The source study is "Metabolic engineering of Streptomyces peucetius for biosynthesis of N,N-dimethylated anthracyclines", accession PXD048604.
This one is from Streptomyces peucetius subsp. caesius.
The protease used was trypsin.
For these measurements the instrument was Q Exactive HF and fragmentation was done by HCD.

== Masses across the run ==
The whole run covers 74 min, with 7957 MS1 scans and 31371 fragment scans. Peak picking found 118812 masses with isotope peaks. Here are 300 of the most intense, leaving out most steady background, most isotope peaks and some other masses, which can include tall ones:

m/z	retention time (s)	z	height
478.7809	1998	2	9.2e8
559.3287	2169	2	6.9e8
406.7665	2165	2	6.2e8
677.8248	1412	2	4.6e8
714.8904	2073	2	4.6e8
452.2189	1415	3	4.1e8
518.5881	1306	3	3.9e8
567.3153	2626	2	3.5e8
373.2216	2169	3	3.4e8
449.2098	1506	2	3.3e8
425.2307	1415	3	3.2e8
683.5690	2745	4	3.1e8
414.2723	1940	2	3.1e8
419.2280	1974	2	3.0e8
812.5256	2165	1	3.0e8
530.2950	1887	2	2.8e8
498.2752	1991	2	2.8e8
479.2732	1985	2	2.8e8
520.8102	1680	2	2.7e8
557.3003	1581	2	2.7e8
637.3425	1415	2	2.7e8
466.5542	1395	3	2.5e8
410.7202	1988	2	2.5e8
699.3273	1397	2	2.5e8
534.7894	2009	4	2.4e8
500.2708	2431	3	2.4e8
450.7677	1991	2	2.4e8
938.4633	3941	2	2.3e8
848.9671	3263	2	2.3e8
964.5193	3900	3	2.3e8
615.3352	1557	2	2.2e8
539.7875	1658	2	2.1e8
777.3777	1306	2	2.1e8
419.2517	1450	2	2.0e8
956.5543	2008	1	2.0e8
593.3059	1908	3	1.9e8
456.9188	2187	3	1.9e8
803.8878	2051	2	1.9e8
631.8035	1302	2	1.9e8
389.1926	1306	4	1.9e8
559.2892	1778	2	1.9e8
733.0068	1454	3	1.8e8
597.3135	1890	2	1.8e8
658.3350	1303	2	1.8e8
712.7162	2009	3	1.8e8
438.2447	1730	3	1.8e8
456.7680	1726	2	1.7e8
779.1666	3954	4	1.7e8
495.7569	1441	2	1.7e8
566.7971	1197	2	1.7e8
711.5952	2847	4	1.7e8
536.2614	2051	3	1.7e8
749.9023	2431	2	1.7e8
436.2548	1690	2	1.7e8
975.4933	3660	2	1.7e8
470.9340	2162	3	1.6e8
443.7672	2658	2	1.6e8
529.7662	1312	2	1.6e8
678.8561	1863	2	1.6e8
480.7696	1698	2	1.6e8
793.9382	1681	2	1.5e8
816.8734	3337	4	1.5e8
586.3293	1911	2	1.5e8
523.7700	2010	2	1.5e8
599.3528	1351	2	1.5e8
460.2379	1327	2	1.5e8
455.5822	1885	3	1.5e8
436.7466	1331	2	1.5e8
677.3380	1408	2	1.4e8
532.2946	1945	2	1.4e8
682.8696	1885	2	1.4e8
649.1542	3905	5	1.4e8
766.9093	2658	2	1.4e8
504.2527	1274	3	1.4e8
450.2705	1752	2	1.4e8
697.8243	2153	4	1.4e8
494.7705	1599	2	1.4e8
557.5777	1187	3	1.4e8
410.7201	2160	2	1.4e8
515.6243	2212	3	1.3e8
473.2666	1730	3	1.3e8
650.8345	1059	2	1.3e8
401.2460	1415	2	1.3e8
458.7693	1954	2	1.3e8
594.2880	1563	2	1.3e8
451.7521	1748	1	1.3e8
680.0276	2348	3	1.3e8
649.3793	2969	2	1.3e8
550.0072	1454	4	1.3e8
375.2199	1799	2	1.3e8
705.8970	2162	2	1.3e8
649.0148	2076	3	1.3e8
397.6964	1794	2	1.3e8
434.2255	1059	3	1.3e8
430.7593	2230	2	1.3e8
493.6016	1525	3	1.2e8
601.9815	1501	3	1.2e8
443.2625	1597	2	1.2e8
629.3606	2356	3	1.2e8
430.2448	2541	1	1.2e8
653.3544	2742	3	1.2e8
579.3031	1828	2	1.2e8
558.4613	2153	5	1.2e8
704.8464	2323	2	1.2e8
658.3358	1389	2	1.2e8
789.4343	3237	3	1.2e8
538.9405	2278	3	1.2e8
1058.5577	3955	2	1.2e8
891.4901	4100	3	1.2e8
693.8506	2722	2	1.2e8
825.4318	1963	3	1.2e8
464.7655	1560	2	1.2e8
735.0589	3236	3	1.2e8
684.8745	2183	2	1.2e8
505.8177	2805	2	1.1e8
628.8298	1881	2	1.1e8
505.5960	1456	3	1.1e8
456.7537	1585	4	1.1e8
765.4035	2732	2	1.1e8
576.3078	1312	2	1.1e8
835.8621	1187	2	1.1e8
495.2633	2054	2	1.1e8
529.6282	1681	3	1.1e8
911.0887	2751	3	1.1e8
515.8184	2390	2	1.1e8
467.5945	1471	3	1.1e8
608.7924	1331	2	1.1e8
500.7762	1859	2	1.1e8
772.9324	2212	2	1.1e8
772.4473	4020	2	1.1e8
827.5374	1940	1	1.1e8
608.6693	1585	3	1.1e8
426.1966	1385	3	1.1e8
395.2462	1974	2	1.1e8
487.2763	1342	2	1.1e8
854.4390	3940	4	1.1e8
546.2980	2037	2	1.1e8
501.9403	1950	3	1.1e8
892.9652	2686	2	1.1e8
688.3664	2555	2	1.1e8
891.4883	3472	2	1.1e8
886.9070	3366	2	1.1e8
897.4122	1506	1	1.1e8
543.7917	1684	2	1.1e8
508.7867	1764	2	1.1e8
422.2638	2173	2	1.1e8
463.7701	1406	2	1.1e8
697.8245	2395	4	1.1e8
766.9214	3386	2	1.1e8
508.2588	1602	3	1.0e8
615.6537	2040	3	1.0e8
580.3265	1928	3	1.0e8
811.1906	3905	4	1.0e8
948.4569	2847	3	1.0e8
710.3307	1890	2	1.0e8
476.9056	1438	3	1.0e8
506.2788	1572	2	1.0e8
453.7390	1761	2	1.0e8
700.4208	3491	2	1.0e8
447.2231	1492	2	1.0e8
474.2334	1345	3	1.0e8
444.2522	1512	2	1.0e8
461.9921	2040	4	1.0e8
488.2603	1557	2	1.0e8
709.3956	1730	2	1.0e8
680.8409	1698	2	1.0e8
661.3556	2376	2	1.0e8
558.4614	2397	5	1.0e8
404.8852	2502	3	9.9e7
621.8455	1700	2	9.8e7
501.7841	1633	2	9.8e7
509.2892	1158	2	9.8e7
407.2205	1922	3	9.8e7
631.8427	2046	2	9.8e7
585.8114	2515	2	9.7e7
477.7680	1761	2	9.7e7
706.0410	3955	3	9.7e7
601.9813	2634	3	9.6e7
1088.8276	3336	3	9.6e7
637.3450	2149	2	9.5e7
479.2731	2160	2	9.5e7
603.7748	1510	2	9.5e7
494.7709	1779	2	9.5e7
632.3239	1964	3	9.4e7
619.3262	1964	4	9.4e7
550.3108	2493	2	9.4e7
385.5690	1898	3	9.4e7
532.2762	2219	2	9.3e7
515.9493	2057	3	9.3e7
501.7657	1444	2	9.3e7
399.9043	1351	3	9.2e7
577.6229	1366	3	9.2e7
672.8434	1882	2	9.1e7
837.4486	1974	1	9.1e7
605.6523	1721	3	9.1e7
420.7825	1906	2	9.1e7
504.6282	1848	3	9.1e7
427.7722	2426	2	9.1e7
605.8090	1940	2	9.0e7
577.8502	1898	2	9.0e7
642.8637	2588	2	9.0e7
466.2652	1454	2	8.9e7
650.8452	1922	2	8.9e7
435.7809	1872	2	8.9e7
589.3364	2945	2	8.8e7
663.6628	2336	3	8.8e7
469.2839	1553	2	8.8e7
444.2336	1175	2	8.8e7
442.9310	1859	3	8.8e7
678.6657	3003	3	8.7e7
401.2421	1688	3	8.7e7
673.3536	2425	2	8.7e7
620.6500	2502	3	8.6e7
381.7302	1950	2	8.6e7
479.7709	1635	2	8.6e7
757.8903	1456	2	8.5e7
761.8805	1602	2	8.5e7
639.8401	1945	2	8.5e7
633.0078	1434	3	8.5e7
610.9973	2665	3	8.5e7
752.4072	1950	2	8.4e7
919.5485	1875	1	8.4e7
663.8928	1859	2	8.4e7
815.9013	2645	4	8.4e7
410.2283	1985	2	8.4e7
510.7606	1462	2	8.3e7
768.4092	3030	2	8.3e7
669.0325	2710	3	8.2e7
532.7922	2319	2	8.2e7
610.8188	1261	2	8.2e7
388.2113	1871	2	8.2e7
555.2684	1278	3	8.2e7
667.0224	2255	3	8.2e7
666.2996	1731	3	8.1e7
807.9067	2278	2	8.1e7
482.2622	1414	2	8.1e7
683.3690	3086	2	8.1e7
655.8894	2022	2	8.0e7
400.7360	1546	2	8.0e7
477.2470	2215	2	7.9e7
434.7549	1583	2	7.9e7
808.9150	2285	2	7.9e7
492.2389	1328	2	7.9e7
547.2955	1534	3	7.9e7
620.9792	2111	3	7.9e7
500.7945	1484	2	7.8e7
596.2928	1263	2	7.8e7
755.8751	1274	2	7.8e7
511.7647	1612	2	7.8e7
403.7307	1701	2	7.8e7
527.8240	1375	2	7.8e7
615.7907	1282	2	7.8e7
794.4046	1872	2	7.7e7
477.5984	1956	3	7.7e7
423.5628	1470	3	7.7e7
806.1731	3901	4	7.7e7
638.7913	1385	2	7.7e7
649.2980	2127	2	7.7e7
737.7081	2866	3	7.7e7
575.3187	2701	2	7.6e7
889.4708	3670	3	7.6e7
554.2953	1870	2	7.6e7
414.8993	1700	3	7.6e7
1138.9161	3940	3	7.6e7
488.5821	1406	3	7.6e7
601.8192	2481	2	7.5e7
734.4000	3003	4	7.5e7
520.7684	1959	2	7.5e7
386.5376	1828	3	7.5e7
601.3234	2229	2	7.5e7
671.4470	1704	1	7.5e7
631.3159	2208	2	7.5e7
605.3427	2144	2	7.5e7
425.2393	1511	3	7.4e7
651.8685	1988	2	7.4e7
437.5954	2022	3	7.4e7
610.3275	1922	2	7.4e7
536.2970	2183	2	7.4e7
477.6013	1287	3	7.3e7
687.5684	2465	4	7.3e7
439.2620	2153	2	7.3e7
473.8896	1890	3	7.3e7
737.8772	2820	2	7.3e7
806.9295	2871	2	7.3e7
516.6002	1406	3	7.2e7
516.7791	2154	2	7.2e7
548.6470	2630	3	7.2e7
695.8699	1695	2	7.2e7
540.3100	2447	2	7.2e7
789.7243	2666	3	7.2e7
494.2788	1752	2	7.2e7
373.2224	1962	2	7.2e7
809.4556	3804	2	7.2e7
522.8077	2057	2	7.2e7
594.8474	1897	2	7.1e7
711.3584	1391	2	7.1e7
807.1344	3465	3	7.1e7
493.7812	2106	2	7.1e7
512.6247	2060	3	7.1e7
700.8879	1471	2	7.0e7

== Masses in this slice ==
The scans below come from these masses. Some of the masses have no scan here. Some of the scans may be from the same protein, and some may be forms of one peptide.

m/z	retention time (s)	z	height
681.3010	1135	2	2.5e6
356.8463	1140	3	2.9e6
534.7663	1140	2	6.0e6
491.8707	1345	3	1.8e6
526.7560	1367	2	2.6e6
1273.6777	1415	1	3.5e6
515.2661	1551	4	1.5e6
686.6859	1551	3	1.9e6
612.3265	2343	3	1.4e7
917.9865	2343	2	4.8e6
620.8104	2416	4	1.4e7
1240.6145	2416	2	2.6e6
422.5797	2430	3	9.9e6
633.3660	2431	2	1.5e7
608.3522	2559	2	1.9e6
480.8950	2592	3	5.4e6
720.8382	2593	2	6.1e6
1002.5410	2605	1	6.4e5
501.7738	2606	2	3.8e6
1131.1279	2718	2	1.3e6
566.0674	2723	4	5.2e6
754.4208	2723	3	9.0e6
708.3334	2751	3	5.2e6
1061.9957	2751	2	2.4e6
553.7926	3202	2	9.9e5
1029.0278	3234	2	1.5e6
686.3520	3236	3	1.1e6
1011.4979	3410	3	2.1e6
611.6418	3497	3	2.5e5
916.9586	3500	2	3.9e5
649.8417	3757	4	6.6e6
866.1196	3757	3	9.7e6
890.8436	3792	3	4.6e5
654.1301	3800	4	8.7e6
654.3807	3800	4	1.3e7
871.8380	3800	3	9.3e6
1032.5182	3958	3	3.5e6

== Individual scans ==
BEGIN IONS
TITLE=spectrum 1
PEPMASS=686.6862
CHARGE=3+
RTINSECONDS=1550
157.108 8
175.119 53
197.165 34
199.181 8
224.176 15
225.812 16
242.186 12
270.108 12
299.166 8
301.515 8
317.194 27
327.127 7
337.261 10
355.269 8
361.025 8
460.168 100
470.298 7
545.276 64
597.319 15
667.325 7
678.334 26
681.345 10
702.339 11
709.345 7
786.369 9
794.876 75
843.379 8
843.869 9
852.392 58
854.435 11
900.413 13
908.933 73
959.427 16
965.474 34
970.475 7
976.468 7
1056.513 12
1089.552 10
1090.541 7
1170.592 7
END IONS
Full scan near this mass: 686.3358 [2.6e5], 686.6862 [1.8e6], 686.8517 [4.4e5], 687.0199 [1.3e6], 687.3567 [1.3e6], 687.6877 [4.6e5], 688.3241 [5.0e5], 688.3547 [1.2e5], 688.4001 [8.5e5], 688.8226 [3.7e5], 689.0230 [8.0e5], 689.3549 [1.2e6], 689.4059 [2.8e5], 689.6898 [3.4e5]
Annotation: 175.119 y1, 597.319 y4, 299.166 y4^2, 976.468 y7, 1089.552 y8, 545.276 y8^2, 702.339 y11^2, 794.876 y13^2, 852.392 y14^2, 908.933 y15^2, 965.474 y16^2, 242.186 b2, 355.269 b3, 470.298 b4, 157.108 y1-H2O, 709.345 y5-NH3, 959.427 y7-NH3, 786.369 y13-NH3^2, 843.379 y14-H2O^2, 843.869 y14-NH3^2, 900.413 y15-NH3^2, 224.176 b2-H2O, 337.261 b3-H2O
Top hit: KLIDGQAQDISYEHRER
Posterior probability: 99%

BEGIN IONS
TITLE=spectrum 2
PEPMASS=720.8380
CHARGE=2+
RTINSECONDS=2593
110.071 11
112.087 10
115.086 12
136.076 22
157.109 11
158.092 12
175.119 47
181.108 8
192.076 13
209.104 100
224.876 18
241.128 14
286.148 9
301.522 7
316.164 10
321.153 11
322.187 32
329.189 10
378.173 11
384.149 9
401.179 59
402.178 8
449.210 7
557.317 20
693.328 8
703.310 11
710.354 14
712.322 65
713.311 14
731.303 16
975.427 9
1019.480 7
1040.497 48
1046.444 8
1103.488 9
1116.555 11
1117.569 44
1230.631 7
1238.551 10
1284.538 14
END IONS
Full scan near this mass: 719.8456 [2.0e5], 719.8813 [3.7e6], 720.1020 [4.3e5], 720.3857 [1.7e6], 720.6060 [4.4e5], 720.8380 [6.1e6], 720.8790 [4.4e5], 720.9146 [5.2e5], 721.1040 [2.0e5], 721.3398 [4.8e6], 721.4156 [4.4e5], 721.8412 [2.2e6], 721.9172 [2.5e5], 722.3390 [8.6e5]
Annotation: 175.119 y1, 710.354 y6, 1040.497 y9, 286.148 b2, 401.179 b3, 731.303 b6, 975.427 b8, 1103.488 b10, 157.109 y1-H2O, 158.092 y1-NH3, 321.153 y2-NH3, 378.173 y3-NH3, 449.210 y4-NH3, 693.328 y6-NH3, 384.149 b3-NH3, 713.311 b6-H2O, 703.310 a6, 712.322 parent-NH3^2, 316.164 PFA internal, 112.087 immonium R-NH3, 136.076 immonium Y
Top hit: REDGSWPFAGYR
Posterior probability: 99%

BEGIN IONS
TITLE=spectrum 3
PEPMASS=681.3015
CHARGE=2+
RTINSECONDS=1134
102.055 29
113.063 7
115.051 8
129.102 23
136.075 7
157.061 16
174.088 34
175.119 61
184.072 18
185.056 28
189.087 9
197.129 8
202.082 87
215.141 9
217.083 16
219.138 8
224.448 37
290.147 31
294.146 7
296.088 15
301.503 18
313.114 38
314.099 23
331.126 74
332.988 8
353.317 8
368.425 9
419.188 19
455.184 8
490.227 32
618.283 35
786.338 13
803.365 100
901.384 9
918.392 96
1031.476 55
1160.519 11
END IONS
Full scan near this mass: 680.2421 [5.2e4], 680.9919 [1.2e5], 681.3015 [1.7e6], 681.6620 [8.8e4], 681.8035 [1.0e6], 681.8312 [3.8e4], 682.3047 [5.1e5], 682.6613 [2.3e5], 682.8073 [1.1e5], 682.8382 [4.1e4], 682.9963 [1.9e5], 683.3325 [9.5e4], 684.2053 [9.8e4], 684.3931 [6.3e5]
Annotation: 175.119 y1, 290.147 y2, 419.188 y3, 490.227 y4, 618.283 y5, 803.365 y7, 918.392 y8, 1031.476 y9, 1160.519 y10, 202.082 b2, 331.126 b3, 786.338 y7-NH3, 184.072 b2-H2O, 185.056 b2-NH3, 313.114 b3-H2O, 314.099 b3-NH3, 174.088 a2, 189.087 SE-CO internal, 217.083 SE internal, 102.055 immonium E
Top hit: NSELDGQQAEDR
Posterior probability: 99%

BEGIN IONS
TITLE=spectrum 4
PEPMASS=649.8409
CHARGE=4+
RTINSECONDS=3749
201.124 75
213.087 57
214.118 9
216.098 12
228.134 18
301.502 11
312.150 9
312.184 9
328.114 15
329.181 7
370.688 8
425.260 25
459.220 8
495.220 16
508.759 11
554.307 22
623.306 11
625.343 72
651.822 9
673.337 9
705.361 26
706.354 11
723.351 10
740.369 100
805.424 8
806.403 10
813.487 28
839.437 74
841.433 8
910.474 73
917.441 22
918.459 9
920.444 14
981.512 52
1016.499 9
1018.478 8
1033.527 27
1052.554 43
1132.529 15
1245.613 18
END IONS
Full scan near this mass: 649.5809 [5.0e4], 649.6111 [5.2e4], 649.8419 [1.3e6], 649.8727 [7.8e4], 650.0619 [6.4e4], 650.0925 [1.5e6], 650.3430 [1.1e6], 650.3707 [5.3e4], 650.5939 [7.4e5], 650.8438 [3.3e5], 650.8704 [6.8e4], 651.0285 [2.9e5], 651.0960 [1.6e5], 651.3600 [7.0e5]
Annotation: 425.260 y3, 554.307 y4, 625.343 y5, 740.369 y6, 370.688 y6^2, 839.437 y7, 910.474 y8, 981.512 y9, 1052.554 y10, 201.124 b2, 213.087 DP internal, 214.118 AAA internal, 216.098 NT internal, 228.134 LN internal, 328.114 DPD internal, 329.181 LNT internal, 495.220 HELD internal, 705.361 PLHELD internal
Top hit: SLLNTPLHELDPDVAAAVDAELHR
Posterior probability: 90%

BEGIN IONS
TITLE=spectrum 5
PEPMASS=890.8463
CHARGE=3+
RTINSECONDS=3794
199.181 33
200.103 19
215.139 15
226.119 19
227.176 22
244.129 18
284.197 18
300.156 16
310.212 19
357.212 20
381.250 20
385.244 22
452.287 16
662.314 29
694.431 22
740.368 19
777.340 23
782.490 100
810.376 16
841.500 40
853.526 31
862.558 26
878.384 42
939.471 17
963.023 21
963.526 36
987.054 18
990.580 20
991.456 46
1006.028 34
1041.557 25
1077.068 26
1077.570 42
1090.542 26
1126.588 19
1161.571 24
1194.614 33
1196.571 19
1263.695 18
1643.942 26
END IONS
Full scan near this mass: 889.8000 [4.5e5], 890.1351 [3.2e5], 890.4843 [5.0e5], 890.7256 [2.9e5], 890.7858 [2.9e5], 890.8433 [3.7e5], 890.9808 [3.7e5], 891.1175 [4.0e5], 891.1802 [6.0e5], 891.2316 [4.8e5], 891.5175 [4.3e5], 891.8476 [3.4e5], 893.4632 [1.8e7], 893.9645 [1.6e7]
Annotation: 782.490 y8, 853.526 y9, 990.580 y10, 1263.695 y12, 1643.942 y16, 987.054 y19^2, 227.176 b2, 310.212 b3-H2O, 381.250 b4-H2O, 452.287 b5-H2O, 199.181 a2, 226.119 TAA-H2O internal, 244.129 TAA internal, 284.197 LAV internal, 300.156 ALD internal, 357.212 LTAA internal
Top hit: LLTAALDSGK[Carbamidomethyl]PLAVLC[Carbamidomethyl]HAPAALLAAR
Posterior probability: 35%

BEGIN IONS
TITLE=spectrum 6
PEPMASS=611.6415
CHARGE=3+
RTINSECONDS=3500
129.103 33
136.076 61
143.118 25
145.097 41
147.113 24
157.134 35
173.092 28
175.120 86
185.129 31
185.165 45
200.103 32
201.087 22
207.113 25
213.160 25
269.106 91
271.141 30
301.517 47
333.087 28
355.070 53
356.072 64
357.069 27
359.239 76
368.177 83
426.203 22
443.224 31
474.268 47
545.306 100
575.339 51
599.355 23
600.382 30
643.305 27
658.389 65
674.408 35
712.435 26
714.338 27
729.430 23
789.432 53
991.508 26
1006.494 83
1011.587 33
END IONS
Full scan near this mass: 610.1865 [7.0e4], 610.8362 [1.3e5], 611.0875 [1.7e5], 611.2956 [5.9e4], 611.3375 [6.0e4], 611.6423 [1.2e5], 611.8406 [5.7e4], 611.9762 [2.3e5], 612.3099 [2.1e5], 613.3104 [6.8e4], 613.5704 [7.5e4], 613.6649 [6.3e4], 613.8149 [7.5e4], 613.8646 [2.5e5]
Annotation: 147.113 y1, 575.339 y5, 674.408 y6, 789.432 y7, 1006.494 y9, 173.092 b2, 443.224 b5, 643.305 b7, 714.338 b8, 129.103 y1-H2O, 426.203 b5-NH3, 145.097 a2, 271.141 AAQ internal, 333.087 GC[Carbamidomethyl]D internal
Top hit: TAAQAAEAIGC[Carbamidomethyl]DVSEIVK
Posterior probability: 99%
Probable second peptide in the scan: MHVVLAGGGTAGHIEPALALADALR/4 at m/z 610.83, with 175.120 y1, 269.106 b2, 359.239 y3, 368.177 b3, 474.268 y4, 545.306 y5, 658.389 y6, 729.430 y7

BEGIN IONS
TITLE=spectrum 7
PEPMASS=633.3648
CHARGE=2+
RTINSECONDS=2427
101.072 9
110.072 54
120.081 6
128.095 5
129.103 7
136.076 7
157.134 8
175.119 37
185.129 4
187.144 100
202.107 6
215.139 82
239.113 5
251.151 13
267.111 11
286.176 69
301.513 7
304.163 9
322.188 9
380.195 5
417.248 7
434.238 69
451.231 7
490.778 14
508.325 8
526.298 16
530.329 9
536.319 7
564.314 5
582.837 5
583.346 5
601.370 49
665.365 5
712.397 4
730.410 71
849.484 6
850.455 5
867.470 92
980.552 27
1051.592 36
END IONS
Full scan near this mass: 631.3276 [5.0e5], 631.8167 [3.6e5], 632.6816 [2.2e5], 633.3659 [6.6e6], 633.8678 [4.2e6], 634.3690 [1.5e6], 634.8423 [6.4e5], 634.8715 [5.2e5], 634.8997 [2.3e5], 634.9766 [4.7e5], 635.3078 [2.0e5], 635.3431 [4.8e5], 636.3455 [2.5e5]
Annotation: 175.119 y1, 304.163 y2, 417.248 y3, 530.329 y4, 601.370 y5, 730.410 y6, 867.470 y7, 434.238 y7^2, 980.552 y8, 490.778 y8^2, 1051.592 y9, 526.298 y9^2, 582.837 y10^2, 215.139 b2, 286.176 b3, 536.319 b5, 665.365 b6, 849.484 b8, 712.397 y6-H2O, 187.144 a2, 508.325 a5, 157.134 LA-CO internal, 185.129 LA internal, 239.113 HE-CO internal, 251.151 LH internal, 267.111 HE internal, 322.188 ALH internal, 380.195 LHE internal, 451.231 ALHE internal, 110.072 immonium H
Top hit: TLALHEALLER
Posterior probability: 99%

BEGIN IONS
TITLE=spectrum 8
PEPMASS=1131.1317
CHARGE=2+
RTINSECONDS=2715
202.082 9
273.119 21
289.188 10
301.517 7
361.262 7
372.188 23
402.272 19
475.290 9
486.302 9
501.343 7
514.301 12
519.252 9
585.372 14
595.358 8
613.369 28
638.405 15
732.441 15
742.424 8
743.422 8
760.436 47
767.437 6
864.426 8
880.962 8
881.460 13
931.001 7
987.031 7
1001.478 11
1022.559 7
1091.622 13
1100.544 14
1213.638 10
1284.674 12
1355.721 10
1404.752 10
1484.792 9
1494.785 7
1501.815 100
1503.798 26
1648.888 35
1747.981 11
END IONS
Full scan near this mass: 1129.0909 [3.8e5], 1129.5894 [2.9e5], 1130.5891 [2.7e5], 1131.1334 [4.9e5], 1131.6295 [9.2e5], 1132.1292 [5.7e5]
Annotation: 289.188 y3, 402.272 y4, 501.343 y5, 638.405 y6, 767.437 y7, 1091.622 y11, 1404.752 y14, 1501.815 y15, 1648.888 y16, 514.301 b5, 613.369 b6, 760.436 b7, 1284.674 b13, 880.962 b17^2, 987.031 b19^2, 1022.559 b20^2, 1484.792 y15-NH3, 595.358 b6-H2O, 742.424 b7-H2O, 486.302 a5, 585.372 a6, 732.441 a7, 202.082 NS internal, 273.119 NSA internal, 372.188 NSAV internal, 881.460 b17^2 isotope
Top hit: KINSAVFPGQQGGPLEHVIAAK
Posterior probability: 99%

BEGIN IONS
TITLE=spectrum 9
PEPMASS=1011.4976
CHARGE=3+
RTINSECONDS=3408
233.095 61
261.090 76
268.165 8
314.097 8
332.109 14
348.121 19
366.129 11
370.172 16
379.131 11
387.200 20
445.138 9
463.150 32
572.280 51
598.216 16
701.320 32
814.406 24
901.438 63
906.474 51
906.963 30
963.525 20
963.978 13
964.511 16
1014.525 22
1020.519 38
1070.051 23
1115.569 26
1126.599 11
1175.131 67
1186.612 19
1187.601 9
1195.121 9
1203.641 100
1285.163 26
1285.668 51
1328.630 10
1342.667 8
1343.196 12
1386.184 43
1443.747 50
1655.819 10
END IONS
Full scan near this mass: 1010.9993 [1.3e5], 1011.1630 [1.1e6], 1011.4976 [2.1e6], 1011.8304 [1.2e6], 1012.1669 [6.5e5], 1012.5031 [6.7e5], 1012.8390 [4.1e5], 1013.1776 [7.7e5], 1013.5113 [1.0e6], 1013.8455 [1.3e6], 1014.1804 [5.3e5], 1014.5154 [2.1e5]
Annotation: 387.200 y3, 572.280 y5, 701.320 y6, 814.406 y7, 901.438 y8, 1014.525 y9, 1115.569 y10, 1186.612 y11, 1443.747 y14, 1655.819 y16, 906.474 y17^2, 963.978 y18^2, 1020.519 y19^2, 1070.051 y20^2, 1126.599 y21^2, 1175.131 y22^2, 1203.641 y23^2, 1285.163 y24^2, 1342.667 y25^2, 1386.184 y26^2, 261.090 b2, 348.121 b3, 463.150 b4, 370.172 y3-NH3, 1195.121 y23-NH3^2, 445.138 b4-H2O, 233.095 a2, 268.165 GPI internal, 314.097 ESD-H2O internal, 332.109 ESD internal, 366.129 SDY internal, 1285.668 y24^2 isotope
Top hit: MESDYGPIVLDRPDGSLATLSIEGQPDR via the M+1 peak
Posterior probability: 99%

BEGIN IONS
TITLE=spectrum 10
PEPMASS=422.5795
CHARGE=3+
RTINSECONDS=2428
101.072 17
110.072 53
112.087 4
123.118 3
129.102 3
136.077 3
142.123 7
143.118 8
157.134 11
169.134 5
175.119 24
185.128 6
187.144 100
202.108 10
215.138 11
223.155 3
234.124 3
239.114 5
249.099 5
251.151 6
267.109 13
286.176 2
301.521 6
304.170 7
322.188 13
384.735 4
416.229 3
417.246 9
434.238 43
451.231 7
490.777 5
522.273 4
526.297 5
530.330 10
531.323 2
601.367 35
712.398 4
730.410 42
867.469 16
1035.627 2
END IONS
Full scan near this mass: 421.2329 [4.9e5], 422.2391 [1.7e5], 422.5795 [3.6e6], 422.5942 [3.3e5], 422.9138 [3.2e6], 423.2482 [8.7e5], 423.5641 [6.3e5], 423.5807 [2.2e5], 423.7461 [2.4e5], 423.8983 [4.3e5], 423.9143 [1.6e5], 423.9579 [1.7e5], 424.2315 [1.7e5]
Same neutral mass as scan 7, at another charge and at about the same time. Recurring here: that scan's y3, y4, y5, y6, y7, y7^2, y8^2 and y9^2.
Annotation: 175.119 y1, 417.246 y3, 530.330 y4, 601.367 y5, 730.410 y6, 867.469 y7, 434.238 y7^2, 490.777 y8^2, 526.297 y9^2, 215.138 b2, 286.176 b3, 712.398 y6-H2O, 187.144 a2, 157.134 LA-CO internal, 185.128 LA internal, 223.155 LH-CO internal, 239.114 HE-CO internal, 249.099 HE-H2O internal, 251.151 LH internal, 267.109 HE internal, 322.188 ALH internal, 451.231 ALHE internal, 110.072 immonium H, 112.087 immonium R-NH3
Top hit: TLALHEALLER
Posterior probability: 99%

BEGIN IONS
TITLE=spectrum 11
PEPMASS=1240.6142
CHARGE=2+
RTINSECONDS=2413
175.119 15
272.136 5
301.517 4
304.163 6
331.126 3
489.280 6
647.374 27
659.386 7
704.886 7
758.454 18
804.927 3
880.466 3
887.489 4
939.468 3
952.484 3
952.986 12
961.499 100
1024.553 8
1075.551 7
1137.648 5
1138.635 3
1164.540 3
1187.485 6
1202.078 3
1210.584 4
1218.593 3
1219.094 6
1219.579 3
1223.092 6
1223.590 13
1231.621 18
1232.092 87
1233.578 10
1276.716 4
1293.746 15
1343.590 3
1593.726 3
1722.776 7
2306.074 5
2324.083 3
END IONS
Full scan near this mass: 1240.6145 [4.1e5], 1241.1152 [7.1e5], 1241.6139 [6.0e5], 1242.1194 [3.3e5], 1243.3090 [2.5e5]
Annotation: 175.119 y1, 489.280 y4, 659.386 y6, 758.454 y7, 887.489 y8, 1024.553 y9, 1137.648 y10, 1293.746 y11, 647.374 y11^2, 704.886 y12^2, 804.927 y14^2, 961.499 y17^2, 1075.551 y19^2, 331.126 b3, 1187.485 b11, 1343.590 b12, 1593.726 b14, 1722.776 b15, 272.136 y2-NH3, 1276.716 y11-NH3, 952.484 y17-H2O^2, 952.986 y17-NH3^2, 1231.621 parent-H2O^2, 1232.092 parent-NH3^2
Top hit: NSELDGQQAEDRLHEVGITVNR
Posterior probability: 99%

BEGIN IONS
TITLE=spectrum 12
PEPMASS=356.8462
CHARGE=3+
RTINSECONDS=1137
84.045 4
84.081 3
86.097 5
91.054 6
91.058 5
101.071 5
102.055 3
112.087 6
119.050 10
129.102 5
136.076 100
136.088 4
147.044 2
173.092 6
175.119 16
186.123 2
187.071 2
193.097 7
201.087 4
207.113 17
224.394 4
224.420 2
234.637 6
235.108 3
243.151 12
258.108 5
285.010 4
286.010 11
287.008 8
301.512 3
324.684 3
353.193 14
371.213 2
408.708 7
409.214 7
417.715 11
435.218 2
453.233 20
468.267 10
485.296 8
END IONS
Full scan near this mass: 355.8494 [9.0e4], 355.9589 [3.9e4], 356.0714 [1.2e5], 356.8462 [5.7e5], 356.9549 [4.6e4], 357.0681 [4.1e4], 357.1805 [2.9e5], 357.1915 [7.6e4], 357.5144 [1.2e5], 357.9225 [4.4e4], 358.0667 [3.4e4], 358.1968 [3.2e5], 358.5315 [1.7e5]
Annotation: 175.119 y1, 485.296 y4, 243.151 y4^2, 324.684 y5^2, 353.193 y6^2, 417.715 y7^2, 453.233 y8^2, 235.108 b2, 371.213 y3-NH3, 468.267 y4-NH3, 234.637 y4-NH3^2, 408.708 y7-H2O^2, 207.113 a2, 173.092 AE-CO internal, 187.071 EG internal, 201.087 AE internal, 258.108 AEG internal, 84.045 immonium E-H2O, 102.055 immonium E, 112.087 immonium R-NH3, 136.076 immonium Y
Top hit: YAEGYPGRR
Posterior probability: 99%

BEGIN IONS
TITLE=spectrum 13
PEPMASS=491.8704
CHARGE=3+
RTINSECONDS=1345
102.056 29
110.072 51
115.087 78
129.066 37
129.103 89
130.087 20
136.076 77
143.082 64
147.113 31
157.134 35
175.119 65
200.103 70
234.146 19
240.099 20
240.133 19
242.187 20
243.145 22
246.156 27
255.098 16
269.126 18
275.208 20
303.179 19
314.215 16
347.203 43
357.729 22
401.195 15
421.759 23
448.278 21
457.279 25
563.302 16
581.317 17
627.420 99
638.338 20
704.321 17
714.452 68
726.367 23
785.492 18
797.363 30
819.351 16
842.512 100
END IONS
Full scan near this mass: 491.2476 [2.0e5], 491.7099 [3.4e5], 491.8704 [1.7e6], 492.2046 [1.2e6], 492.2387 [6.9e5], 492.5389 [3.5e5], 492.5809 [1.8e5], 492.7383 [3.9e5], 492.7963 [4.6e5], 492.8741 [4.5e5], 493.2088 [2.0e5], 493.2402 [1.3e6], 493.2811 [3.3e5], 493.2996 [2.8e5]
Annotation: no assignments
Top hit: no peptide assigned

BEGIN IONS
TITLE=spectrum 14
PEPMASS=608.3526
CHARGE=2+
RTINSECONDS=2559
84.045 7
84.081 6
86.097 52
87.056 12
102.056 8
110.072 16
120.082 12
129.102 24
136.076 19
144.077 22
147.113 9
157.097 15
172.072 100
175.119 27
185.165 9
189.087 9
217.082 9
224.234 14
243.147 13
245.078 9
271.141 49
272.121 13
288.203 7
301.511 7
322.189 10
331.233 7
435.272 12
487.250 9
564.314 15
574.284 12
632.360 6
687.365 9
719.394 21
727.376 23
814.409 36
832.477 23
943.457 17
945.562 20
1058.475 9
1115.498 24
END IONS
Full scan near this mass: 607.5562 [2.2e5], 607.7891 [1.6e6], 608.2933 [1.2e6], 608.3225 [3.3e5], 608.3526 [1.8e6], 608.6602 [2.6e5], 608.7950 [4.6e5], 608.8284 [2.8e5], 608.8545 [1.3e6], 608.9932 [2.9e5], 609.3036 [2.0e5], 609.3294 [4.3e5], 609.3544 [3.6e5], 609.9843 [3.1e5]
Annotation: 147.113 y1, 331.233 y3, 632.360 y6, 719.394 y7, 832.477 y8, 945.562 y9, 172.072 b2, 271.141 b3, 129.102 y1-H2O, 87.056 a1, 144.077 a2, 243.147 a3, 157.097 GV internal, 189.087 ST internal, 84.045 immonium E-H2O, 84.081 immonium K-NH3, 86.097 immonium L/I, 102.056 immonium E
Top hit: [Carbamidomethyl]-GGVILSTAELAK
Posterior probability: 70%

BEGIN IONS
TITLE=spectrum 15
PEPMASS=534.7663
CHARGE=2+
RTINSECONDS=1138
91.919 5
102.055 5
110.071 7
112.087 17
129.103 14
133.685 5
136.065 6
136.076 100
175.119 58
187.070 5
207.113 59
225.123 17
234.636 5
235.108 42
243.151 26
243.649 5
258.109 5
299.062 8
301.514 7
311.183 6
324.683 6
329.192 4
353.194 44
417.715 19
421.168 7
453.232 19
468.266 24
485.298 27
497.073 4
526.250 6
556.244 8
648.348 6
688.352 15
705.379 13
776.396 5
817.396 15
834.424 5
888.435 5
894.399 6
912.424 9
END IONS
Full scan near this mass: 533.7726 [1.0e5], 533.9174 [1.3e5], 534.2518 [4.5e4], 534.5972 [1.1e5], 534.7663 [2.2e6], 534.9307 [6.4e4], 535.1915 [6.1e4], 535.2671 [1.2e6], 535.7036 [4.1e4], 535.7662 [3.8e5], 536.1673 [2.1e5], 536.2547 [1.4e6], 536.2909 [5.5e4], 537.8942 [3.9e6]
Same neutral mass as scan 12, in a different charge state and at about the same time. Shared peaks include scan 12's b2, y1, y4, y4^2, y5^2, y6^2, y7^2 and y8^2.
Annotation: 175.119 y1, 485.298 y4, 243.151 y4^2, 324.683 y5^2, 705.379 y6, 353.194 y6^2, 834.424 y7, 417.715 y7^2, 453.232 y8^2, 235.108 b2, 421.168 b4, 894.399 b8, 468.266 y4-NH3, 234.636 y4-NH3^2, 688.352 y6-NH3, 817.396 y7-NH3, 888.435 y8-NH3, 207.113 a2, 526.250 parent-NH3^2, 187.070 EG internal, 258.109 AEG internal, 311.183 PGR internal, 102.055 immonium E, 112.087 immonium R-NH3, 136.076 immonium Y
Top hit: YAEGYPGRR
Posterior probability: 99%

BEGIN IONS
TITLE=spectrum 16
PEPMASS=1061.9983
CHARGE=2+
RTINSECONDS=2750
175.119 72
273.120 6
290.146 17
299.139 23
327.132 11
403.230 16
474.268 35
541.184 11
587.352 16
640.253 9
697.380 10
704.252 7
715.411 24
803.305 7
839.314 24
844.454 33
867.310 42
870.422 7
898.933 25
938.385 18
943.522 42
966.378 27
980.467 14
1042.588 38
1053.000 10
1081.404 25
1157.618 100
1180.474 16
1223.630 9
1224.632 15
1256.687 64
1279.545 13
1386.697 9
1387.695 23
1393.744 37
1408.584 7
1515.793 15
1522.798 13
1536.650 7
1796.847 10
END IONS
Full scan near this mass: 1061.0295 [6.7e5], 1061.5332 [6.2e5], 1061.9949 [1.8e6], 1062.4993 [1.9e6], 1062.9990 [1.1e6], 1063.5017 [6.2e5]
Annotation: 175.119 y1, 290.146 y2, 403.230 y3, 474.268 y4, 587.352 y5, 715.411 y6, 844.454 y7, 943.522 y8, 1042.588 y9, 1157.618 y10, 1256.687 y11, 1393.744 y12, 697.380 y12^2, 1522.798 y13, 870.422 y15^2, 1796.847 y16, 898.933 y16^2, 980.467 y17^2, 327.132 b2, 867.310 b7, 966.378 b8, 1081.404 b9, 1180.474 b10, 1279.545 b11, 1408.584 b12, 1536.650 b13, 273.120 y2-NH3, 299.139 a2, 839.314 a7, 938.385 a8, 1053.000 parent-H2O^2
Top hit: YYGGC[Carbamidomethyl]EHVDVVEQIAIDR
Posterior probability: 99%

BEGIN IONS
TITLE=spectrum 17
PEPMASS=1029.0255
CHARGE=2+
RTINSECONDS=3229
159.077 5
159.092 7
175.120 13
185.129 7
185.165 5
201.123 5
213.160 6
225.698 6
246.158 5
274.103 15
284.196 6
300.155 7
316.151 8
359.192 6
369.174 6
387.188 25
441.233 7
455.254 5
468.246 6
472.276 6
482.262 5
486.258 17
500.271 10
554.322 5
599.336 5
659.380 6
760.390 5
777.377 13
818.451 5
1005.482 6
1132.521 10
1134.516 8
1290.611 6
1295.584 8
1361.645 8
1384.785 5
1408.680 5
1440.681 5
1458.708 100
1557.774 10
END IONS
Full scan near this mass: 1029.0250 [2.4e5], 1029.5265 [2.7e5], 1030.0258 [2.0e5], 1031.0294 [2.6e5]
Annotation: 175.120 y1, 246.158 y2, 777.377 y7, 1005.482 y9, 1134.516 y10, 1290.611 y12, 1361.645 y13, 1458.708 y14, 1557.774 y15, 201.123 b2, 316.151 b3, 387.188 b4, 500.271 b5, 599.336 b6, 1440.681 y14-H2O, 369.174 b4-H2O, 482.262 b5-H2O, 359.192 a4, 472.276 a5, 185.129 AL internal, 185.165 LV-CO internal, 213.160 LV internal, 274.103 SDA internal, 284.196 ALV internal, 300.155 DAL internal
Top hit: LSDALVPAGVELDVSQ[Deamidated]SEAR
Posterior probability: 90%

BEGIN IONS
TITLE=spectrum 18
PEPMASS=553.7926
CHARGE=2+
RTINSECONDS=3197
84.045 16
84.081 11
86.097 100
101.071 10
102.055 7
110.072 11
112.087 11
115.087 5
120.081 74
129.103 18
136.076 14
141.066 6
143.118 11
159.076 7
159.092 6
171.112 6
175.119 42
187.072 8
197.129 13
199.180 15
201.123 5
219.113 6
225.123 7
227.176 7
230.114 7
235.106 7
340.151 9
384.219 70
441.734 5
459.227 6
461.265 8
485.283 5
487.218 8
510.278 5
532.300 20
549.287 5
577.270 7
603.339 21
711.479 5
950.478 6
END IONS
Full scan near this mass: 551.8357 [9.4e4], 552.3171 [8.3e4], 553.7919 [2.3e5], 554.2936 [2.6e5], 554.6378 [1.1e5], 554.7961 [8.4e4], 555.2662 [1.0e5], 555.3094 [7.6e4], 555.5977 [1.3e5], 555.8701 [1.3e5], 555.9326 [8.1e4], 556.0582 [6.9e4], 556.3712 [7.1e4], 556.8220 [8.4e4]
Annotation: 175.119 y1, 384.219 y6^2, 441.734 y7^2, 225.123 b2, 340.151 b3, 487.218 b4, 461.265 y3-NH3, 532.300 y4-NH3, 603.339 y5-NH3, 84.045 a1, 197.129 a2, 459.227 a4, 219.113 FA internal, 86.097 immonium L/I, 101.071 immonium Q, 112.087 immonium R-NH3, 120.081 immonium F
Top hit: [Gln->pyro-Glu]-QLDFAAFRR
Posterior probability: 99%

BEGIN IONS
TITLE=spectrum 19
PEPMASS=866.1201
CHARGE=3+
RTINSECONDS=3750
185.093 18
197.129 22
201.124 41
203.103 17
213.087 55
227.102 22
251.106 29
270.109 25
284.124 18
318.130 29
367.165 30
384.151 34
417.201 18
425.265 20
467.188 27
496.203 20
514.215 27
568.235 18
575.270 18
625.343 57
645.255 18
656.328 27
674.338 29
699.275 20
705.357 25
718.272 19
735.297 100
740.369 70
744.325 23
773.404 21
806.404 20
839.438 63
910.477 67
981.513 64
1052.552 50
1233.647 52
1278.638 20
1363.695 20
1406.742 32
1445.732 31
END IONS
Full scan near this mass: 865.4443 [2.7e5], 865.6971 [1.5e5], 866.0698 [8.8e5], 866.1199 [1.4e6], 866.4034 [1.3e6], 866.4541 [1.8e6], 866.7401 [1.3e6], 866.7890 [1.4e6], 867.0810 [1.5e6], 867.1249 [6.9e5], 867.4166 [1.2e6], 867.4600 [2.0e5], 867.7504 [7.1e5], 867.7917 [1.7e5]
The same neutral mass as scan 4, in a different charge state and at about the same time. Shared peaks include scan 4's b2, y3, y5, y6, y7, y8, y9 and y10.
Annotation: 425.265 y3, 625.343 y5, 740.369 y6, 839.438 y7, 910.477 y8, 981.513 y9, 1052.552 y10, 1363.695 y13, 201.124 b2, 1233.647 b11, 1445.732 b13, 185.093 DP-CO internal, 213.087 DP internal, 705.357 PLHELD internal
Top hit: SLLNTPLHELDPDVAAAVDAELHR
Posterior probability: 90%

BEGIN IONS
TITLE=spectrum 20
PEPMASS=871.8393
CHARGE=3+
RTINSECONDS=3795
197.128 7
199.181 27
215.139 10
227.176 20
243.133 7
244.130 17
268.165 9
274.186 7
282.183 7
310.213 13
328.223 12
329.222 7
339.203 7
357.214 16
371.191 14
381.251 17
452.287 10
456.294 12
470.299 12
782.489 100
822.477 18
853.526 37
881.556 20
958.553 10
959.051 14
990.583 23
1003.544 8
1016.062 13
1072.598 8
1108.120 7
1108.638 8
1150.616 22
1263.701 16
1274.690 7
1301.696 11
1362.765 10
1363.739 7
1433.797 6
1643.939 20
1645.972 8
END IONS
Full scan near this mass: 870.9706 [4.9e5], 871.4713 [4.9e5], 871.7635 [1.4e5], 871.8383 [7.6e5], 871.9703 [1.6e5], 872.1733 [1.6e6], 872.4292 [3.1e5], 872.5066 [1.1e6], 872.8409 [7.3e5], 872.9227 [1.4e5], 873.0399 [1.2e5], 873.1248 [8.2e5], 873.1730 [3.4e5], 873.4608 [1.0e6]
Annotation: 782.489 y8, 853.526 y9, 990.583 y10, 1150.616 y11, 1263.701 y12, 1362.765 y13, 1433.797 y14, 1643.939 y16, 822.477 y16^2, 958.553 y19^2, 1016.062 y20^2, 1072.598 y21^2, 1108.120 y22^2, 227.176 b2, 328.223 b3, 470.299 b5, 310.213 b3-H2O, 381.251 b4-H2O, 452.287 b5-H2O, 199.181 a2, 197.128 LT-H2O internal, 215.139 LT internal, 244.130 TAA internal, 282.183 PLA internal, 357.214 LTAA internal, 371.191 AALD internal, 959.051 y19^2 isotope
Top hit: LLTAALDSGKPLAVLC[Carbamidomethyl]HAPAALLAAR
Posterior probability: 99%

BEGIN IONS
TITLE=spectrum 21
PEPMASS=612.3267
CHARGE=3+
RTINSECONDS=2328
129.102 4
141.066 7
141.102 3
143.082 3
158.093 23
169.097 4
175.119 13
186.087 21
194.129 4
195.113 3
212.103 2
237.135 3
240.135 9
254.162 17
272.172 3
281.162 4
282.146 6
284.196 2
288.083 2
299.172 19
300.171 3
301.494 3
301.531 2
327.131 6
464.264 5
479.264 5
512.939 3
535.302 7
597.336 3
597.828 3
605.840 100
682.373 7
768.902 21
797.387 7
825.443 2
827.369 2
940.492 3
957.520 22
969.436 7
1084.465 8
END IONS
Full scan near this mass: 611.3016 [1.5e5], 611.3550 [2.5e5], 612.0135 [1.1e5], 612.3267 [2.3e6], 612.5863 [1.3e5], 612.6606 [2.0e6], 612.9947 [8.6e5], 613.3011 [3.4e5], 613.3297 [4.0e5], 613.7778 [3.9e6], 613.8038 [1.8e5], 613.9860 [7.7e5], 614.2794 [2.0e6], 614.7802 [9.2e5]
Annotation: 175.119 y1, 957.520 y9, 479.264 y9^2, 605.840 y11^2, 768.902 y14^2, 512.939 y14^3, 825.443 y15^2, 186.087 b2, 299.172 b3, 940.492 y9-NH3, 281.162 b3-H2O, 282.146 b3-NH3, 158.093 a2, 195.113 PP internal, 212.103 PN internal, 254.162 PR internal, 327.131 PND internal
Top hit: NAIPNDPRPPMVTSGLR
Posterior probability: 90%

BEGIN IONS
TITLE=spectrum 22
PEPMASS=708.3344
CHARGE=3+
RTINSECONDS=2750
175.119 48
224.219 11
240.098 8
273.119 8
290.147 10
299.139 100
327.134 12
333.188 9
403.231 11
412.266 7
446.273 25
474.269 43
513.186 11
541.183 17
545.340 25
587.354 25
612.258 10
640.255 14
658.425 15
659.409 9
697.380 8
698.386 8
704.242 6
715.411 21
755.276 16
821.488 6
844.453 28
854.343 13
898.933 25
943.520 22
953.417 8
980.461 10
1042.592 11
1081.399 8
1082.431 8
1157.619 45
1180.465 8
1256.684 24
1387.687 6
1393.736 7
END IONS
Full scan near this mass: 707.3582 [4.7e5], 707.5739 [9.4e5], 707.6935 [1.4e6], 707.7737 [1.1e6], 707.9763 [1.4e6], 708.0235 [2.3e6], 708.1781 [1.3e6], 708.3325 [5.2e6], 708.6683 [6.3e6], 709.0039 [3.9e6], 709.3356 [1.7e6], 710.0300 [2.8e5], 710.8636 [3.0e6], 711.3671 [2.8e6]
Same neutral mass as scan 16, in a different charge state and at about the same time. The peaks in common include scan 16's y8, y9, y10, y11, y12, y12^2, y16^2 and y17^2.
Annotation: 175.119 y1, 290.147 y2, 403.231 y3, 474.269 y4, 587.354 y5, 715.411 y6, 844.453 y7, 943.520 y8, 1042.592 y9, 1157.619 y10, 1256.684 y11, 1393.736 y12, 697.380 y12^2, 898.933 y16^2, 980.461 y17^2, 327.134 b2, 1081.399 b9, 1180.465 b10, 273.119 y2-NH3, 698.386 y6-NH3, 299.139 a2
Top hit: YYGGC[Carbamidomethyl]EHVDVVEQIAIDR
Posterior probability: 99%

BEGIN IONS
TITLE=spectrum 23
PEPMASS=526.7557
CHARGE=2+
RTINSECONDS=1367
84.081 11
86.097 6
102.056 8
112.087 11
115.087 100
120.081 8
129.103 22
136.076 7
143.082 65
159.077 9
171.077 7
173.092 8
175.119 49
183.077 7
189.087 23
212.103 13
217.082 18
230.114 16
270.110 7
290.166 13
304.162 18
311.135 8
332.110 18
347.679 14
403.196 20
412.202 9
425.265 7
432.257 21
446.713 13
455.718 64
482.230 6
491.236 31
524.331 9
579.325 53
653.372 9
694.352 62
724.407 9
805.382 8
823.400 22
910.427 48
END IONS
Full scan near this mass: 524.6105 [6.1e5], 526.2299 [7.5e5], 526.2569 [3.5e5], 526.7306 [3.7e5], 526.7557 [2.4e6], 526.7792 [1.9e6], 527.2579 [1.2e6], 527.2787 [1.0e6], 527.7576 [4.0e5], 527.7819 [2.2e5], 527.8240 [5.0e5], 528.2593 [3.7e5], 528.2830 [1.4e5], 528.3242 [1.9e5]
Annotation: 175.119 y1, 304.162 y2, 432.257 y3, 579.325 y4, 290.166 y4^2, 694.352 y5, 347.679 y5^2, 823.400 y6, 412.202 y6^2, 910.427 y7, 455.718 y7^2, 491.236 y8^2, 143.082 b2, 230.114 b3, 805.382 y6-H2O, 403.196 y6-H2O^2, 446.713 y7-H2O^2, 482.230 y8-H2O^2, 212.103 b3-H2O, 115.087 a2, 159.077 AS internal, 189.087 SE-CO internal, 217.082 SE internal, 332.110 SED internal, 84.081 immonium K-NH3, 102.056 immonium E, 112.087 immonium R-NH3, 120.081 immonium F
Top hit: AASEDFKER
Posterior probability: 99%

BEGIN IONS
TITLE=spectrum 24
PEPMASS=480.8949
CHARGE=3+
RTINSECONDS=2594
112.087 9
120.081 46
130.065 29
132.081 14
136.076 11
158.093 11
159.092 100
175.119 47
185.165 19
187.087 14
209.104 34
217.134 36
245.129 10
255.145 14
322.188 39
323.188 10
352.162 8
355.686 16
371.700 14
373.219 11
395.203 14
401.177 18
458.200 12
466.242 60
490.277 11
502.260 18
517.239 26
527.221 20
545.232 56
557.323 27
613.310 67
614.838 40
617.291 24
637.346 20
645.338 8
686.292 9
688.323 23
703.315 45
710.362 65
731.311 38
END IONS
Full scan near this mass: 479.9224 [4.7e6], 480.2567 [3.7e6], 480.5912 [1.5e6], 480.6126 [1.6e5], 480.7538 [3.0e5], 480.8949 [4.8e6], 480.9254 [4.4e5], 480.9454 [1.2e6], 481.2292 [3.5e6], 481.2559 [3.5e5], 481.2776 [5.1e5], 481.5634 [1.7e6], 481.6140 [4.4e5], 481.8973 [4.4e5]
Same neutral mass as scan 2, at another charge and at about the same time. Shared peaks include scan 2's b3, b6, y1 and y6.
Annotation: 175.119 y1, 395.203 y3, 466.242 y4, 613.310 y5, 710.362 y6, 355.686 y6^2, 401.177 b3, 458.200 b4, 545.232 b5, 731.311 b6, 158.093 y1-NH3, 527.221 b5-H2O, 517.239 a5, 703.315 a6, 217.134 PF-CO internal, 245.129 PF internal, 112.087 immonium R-NH3, 120.081 immonium F, 136.076 immonium Y, 159.092 immonium W
Top hit: REDGSWPFAGYR
Posterior probability: 99%

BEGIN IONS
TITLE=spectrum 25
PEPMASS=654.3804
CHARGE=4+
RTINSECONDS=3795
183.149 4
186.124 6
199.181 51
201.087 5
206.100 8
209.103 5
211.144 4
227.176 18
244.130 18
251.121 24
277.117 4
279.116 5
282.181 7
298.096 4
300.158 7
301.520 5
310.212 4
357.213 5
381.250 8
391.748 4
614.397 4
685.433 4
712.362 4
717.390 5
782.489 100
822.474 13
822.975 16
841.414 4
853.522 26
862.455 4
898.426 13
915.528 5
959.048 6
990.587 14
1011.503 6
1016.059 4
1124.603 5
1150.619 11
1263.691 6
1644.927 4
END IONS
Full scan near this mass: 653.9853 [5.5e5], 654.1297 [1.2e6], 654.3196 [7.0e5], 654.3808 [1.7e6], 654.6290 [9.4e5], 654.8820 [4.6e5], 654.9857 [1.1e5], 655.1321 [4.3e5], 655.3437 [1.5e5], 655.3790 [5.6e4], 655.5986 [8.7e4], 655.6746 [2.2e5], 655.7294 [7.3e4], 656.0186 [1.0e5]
Annotation: 614.397 y6, 685.433 y7, 782.489 y8, 391.748 y8^2, 853.522 y9, 990.587 y10, 1150.619 y11, 1263.691 y12, 822.474 y16^2, 1016.059 y20^2, 227.176 b2, 310.212 b3-H2O, 381.250 b4-H2O, 199.181 a2, 183.149 PL-CO internal, 186.124 GK internal, 209.103 HA internal, 211.144 PL internal, 244.130 TAA internal, 282.181 PLA internal, 298.096 C[Carbamidomethyl]H internal, 300.158 ALD internal, 357.213 LTAA internal, 822.975 y16^2 isotope
Top hit: LLTAALDSGKPLAVLC[Carbamidomethyl]HAPAALLAAR via the M+1 peak
Posterior probability: 90%

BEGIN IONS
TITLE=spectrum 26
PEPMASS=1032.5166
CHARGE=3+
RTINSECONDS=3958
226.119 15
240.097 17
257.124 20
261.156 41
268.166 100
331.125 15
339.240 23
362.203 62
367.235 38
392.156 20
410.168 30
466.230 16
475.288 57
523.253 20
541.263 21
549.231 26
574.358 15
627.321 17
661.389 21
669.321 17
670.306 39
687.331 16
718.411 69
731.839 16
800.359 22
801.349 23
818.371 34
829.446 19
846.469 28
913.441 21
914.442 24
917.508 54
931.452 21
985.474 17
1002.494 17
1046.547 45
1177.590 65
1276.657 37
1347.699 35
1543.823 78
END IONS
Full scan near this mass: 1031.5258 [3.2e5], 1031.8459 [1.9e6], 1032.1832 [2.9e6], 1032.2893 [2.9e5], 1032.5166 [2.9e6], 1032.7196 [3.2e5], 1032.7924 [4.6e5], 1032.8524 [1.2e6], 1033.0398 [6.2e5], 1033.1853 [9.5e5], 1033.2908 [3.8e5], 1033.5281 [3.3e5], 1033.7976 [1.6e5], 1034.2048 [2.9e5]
Annotation: 261.156 y2, 362.203 y3, 475.288 y4, 574.358 y5, 661.389 y6, 718.411 y7, 846.469 y8, 917.508 y9, 1046.547 y10, 1177.590 y11, 1276.657 y12, 1347.699 y13, 1543.823 y15, 257.124 b2, 687.331 b6, 818.371 b7, 931.452 b8, 1002.494 b9, 829.446 y8-NH3, 240.097 b2-NH3, 541.263 b5-NH3, 669.321 b6-H2O, 670.306 b6-NH3, 800.359 b7-H2O, 801.349 b7-NH3, 913.441 b8-H2O, 985.474 b9-NH3, 268.166 APV internal, 331.125 SEN internal, 367.235 PVAV internal, 627.321 PVAVME internal, 914.442 b8-H2O isotope
Top hit: QQSTLEMIASENFAPVAVMEAQGSVLTNK via the M+2 peak
Posterior probability: 95%

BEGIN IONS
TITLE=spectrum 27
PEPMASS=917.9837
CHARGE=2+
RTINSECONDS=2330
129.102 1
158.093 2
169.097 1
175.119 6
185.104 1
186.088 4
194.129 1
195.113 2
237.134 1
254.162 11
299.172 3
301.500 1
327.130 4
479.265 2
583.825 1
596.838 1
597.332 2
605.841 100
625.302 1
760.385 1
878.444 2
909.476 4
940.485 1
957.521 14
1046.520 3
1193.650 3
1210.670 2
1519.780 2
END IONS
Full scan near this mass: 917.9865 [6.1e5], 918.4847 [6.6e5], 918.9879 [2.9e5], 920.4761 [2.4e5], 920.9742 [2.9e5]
Same neutral mass as scan 21, at another charge and at about the same time. Recurring here: that scan's b2, b3, y1, y9, y9^2 and y11^2.
Annotation: 175.119 y1, 957.521 y9, 479.265 y9^2, 1210.670 y11, 605.841 y11^2, 186.088 b2, 299.172 b3, 625.302 b6, 878.444 b8, 940.485 y9-NH3, 1193.650 y11-NH3, 596.838 y11-H2O^2, 597.332 y11-NH3^2, 1519.780 y14-NH3, 760.385 y14-NH3^2, 158.093 a2, 909.476 parent-NH3^2, 195.113 PP internal, 254.162 PR internal, 327.130 PND internal
Top hit: NAIPNDPRPPMVTSGLR
Posterior probability: 90%

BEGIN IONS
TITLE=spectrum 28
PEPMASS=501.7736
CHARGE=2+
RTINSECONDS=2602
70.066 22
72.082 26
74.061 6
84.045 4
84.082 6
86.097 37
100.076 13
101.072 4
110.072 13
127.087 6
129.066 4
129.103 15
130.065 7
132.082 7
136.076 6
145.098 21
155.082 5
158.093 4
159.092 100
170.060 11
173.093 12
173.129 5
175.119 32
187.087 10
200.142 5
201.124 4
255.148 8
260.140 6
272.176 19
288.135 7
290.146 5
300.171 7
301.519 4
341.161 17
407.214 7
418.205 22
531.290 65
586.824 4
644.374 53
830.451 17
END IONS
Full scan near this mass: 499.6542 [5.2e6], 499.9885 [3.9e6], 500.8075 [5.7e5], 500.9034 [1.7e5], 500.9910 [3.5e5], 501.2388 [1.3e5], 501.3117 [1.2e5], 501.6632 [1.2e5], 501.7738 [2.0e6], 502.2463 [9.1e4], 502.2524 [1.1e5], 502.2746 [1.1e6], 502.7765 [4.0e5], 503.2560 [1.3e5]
Annotation: 175.119 y1, 290.146 y2, 418.205 y3, 531.290 y4, 644.374 y5, 830.451 y6, 173.093 b2, 158.093 y1-NH3, 407.214 y6-NH3^2, 155.082 b2-H2O, 341.161 b3-H2O, 145.098 a2, 260.140 TW-CO internal, 272.176 WL-CO internal, 288.135 TW internal, 300.171 WL internal, 74.061 immonium T, 84.045 immonium Q-NH3, 86.097 immonium L/I, 101.072 immonium Q, 159.092 immonium W
Top hit: ATWLLQDR
Posterior probability: 99%

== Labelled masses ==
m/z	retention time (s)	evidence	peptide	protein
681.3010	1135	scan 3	NSELDGQQAEDR	glyA
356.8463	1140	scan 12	YAEGYPGRR	glyA
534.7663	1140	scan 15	YAEGYPGRR	glyA
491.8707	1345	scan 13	not assigned	-
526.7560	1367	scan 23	AASEDFKER	glyA
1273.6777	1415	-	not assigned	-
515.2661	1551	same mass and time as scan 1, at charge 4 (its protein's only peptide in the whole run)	KLIDGQAQDISYEHRER	Polyprenyl synthetase family protein (A0ABY6IIA5) (rests on one peptide)
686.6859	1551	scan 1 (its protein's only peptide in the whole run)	KLIDGQAQDISYEHRER	Polyprenyl synthetase family protein (A0ABY6IIA5) (rests on one peptide)
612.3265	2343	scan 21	NAIPNDPRPPMVTSGLR	glyA
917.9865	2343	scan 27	NAIPNDPRPPMVTSGLR	glyA
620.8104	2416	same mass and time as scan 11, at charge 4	NSELDGQQAEDRLHEVGITVNR	glyA
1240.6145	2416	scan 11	NSELDGQQAEDRLHEVGITVNR	glyA
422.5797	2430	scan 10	TLALHEALLER	-
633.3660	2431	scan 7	TLALHEALLER	-
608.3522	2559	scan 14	[Carbamidomethyl]-GGVILSTAELAK (uncertain)	glyA, if the peptide is right
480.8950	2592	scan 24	REDGSWPFAGYR	Type 1 glutamine amidotransferase domain-containing protein (A0ABY6IG60)
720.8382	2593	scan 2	REDGSWPFAGYR	Type 1 glutamine amidotransferase domain-containing protein (A0ABY6IG60)
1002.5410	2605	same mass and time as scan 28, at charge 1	ATWLLQDR	Type 1 glutamine amidotransferase domain-containing protein (A0ABY6IG60)
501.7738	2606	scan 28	ATWLLQDR	Type 1 glutamine amidotransferase domain-containing protein (A0ABY6IG60)
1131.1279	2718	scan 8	KINSAVFPGQQGGPLEHVIAAK	glyA
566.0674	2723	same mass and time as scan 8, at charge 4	KINSAVFPGQQGGPLEHVIAAK	glyA
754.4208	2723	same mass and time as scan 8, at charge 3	KINSAVFPGQQGGPLEHVIAAK	glyA
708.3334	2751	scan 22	YYGGC[Carbamidomethyl]EHVDVVEQIAIDR	glyA
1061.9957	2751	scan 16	YYGGC[Carbamidomethyl]EHVDVVEQIAIDR	glyA
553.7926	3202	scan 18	[Gln->pyro-Glu]-QLDFAAFRR	glyA
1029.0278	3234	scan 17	LSDALVPAGVELDVSQ[Deamidated]SEAR	-
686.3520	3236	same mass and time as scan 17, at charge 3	LSDALVPAGVELDVSQ[Deamidated]SEAR	-
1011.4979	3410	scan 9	MESDYGPIVLDRPDGSLATLSIEGQPDR via the M+1 peak	-
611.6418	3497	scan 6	TAAQAAEAIGC[Carbamidomethyl]DVSEIVK	-
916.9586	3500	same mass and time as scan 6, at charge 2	TAAQAAEAIGC[Carbamidomethyl]DVSEIVK	-
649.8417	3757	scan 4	SLLNTPLHELDPDVAAAVDAELHR	glyA
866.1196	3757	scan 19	SLLNTPLHELDPDVAAAVDAELHR	glyA
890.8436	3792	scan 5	LLTAALDSGK[Carbamidomethyl]PLAVLC[Carbamidomethyl]HAPAALLAAR (only a guess)	Type 1 glutamine amidotransferase domain-containing protein (A0ABY6IG60), if the peptide is right
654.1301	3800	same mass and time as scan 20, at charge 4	LLTAALDSGKPLAVLC[Carbamidomethyl]HAPAALLAAR	Type 1 glutamine amidotransferase domain-containing protein (A0ABY6IG60)
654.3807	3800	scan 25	LLTAALDSGKPLAVLC[Carbamidomethyl]HAPAALLAAR via the M+1 peak	Type 1 glutamine amidotransferase domain-containing protein (A0ABY6IG60)
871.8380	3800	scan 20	LLTAALDSGKPLAVLC[Carbamidomethyl]HAPAALLAAR	Type 1 glutamine amidotransferase domain-containing protein (A0ABY6IG60)
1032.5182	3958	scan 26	QQSTLEMIASENFAPVAVMEAQGSVLTNK via the M+2 peak	glyA

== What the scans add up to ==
- Scans 2, 20, 24, 25 and 28: 3 peptides of Type 1 glutamine amidotransferase domain-containing protein (OGH68_33940, A0ABY6IG60). These scans cover residues 125-162 and 180-187 of its 234 residues. Scan 5 may belong here too.
- Scans 3, 4, 8, 11, 12, 15, 16, 18, 19, 21, 22, 23, 26 and 27: 10 peptides of Serine hydroxymethyltransferase (glyA, A0ABY6IC25). These scans cover residues 2-81, 181-189, 249-270, 277-285 and 328-366 of its 419 residues. Scan 14 may belong here too.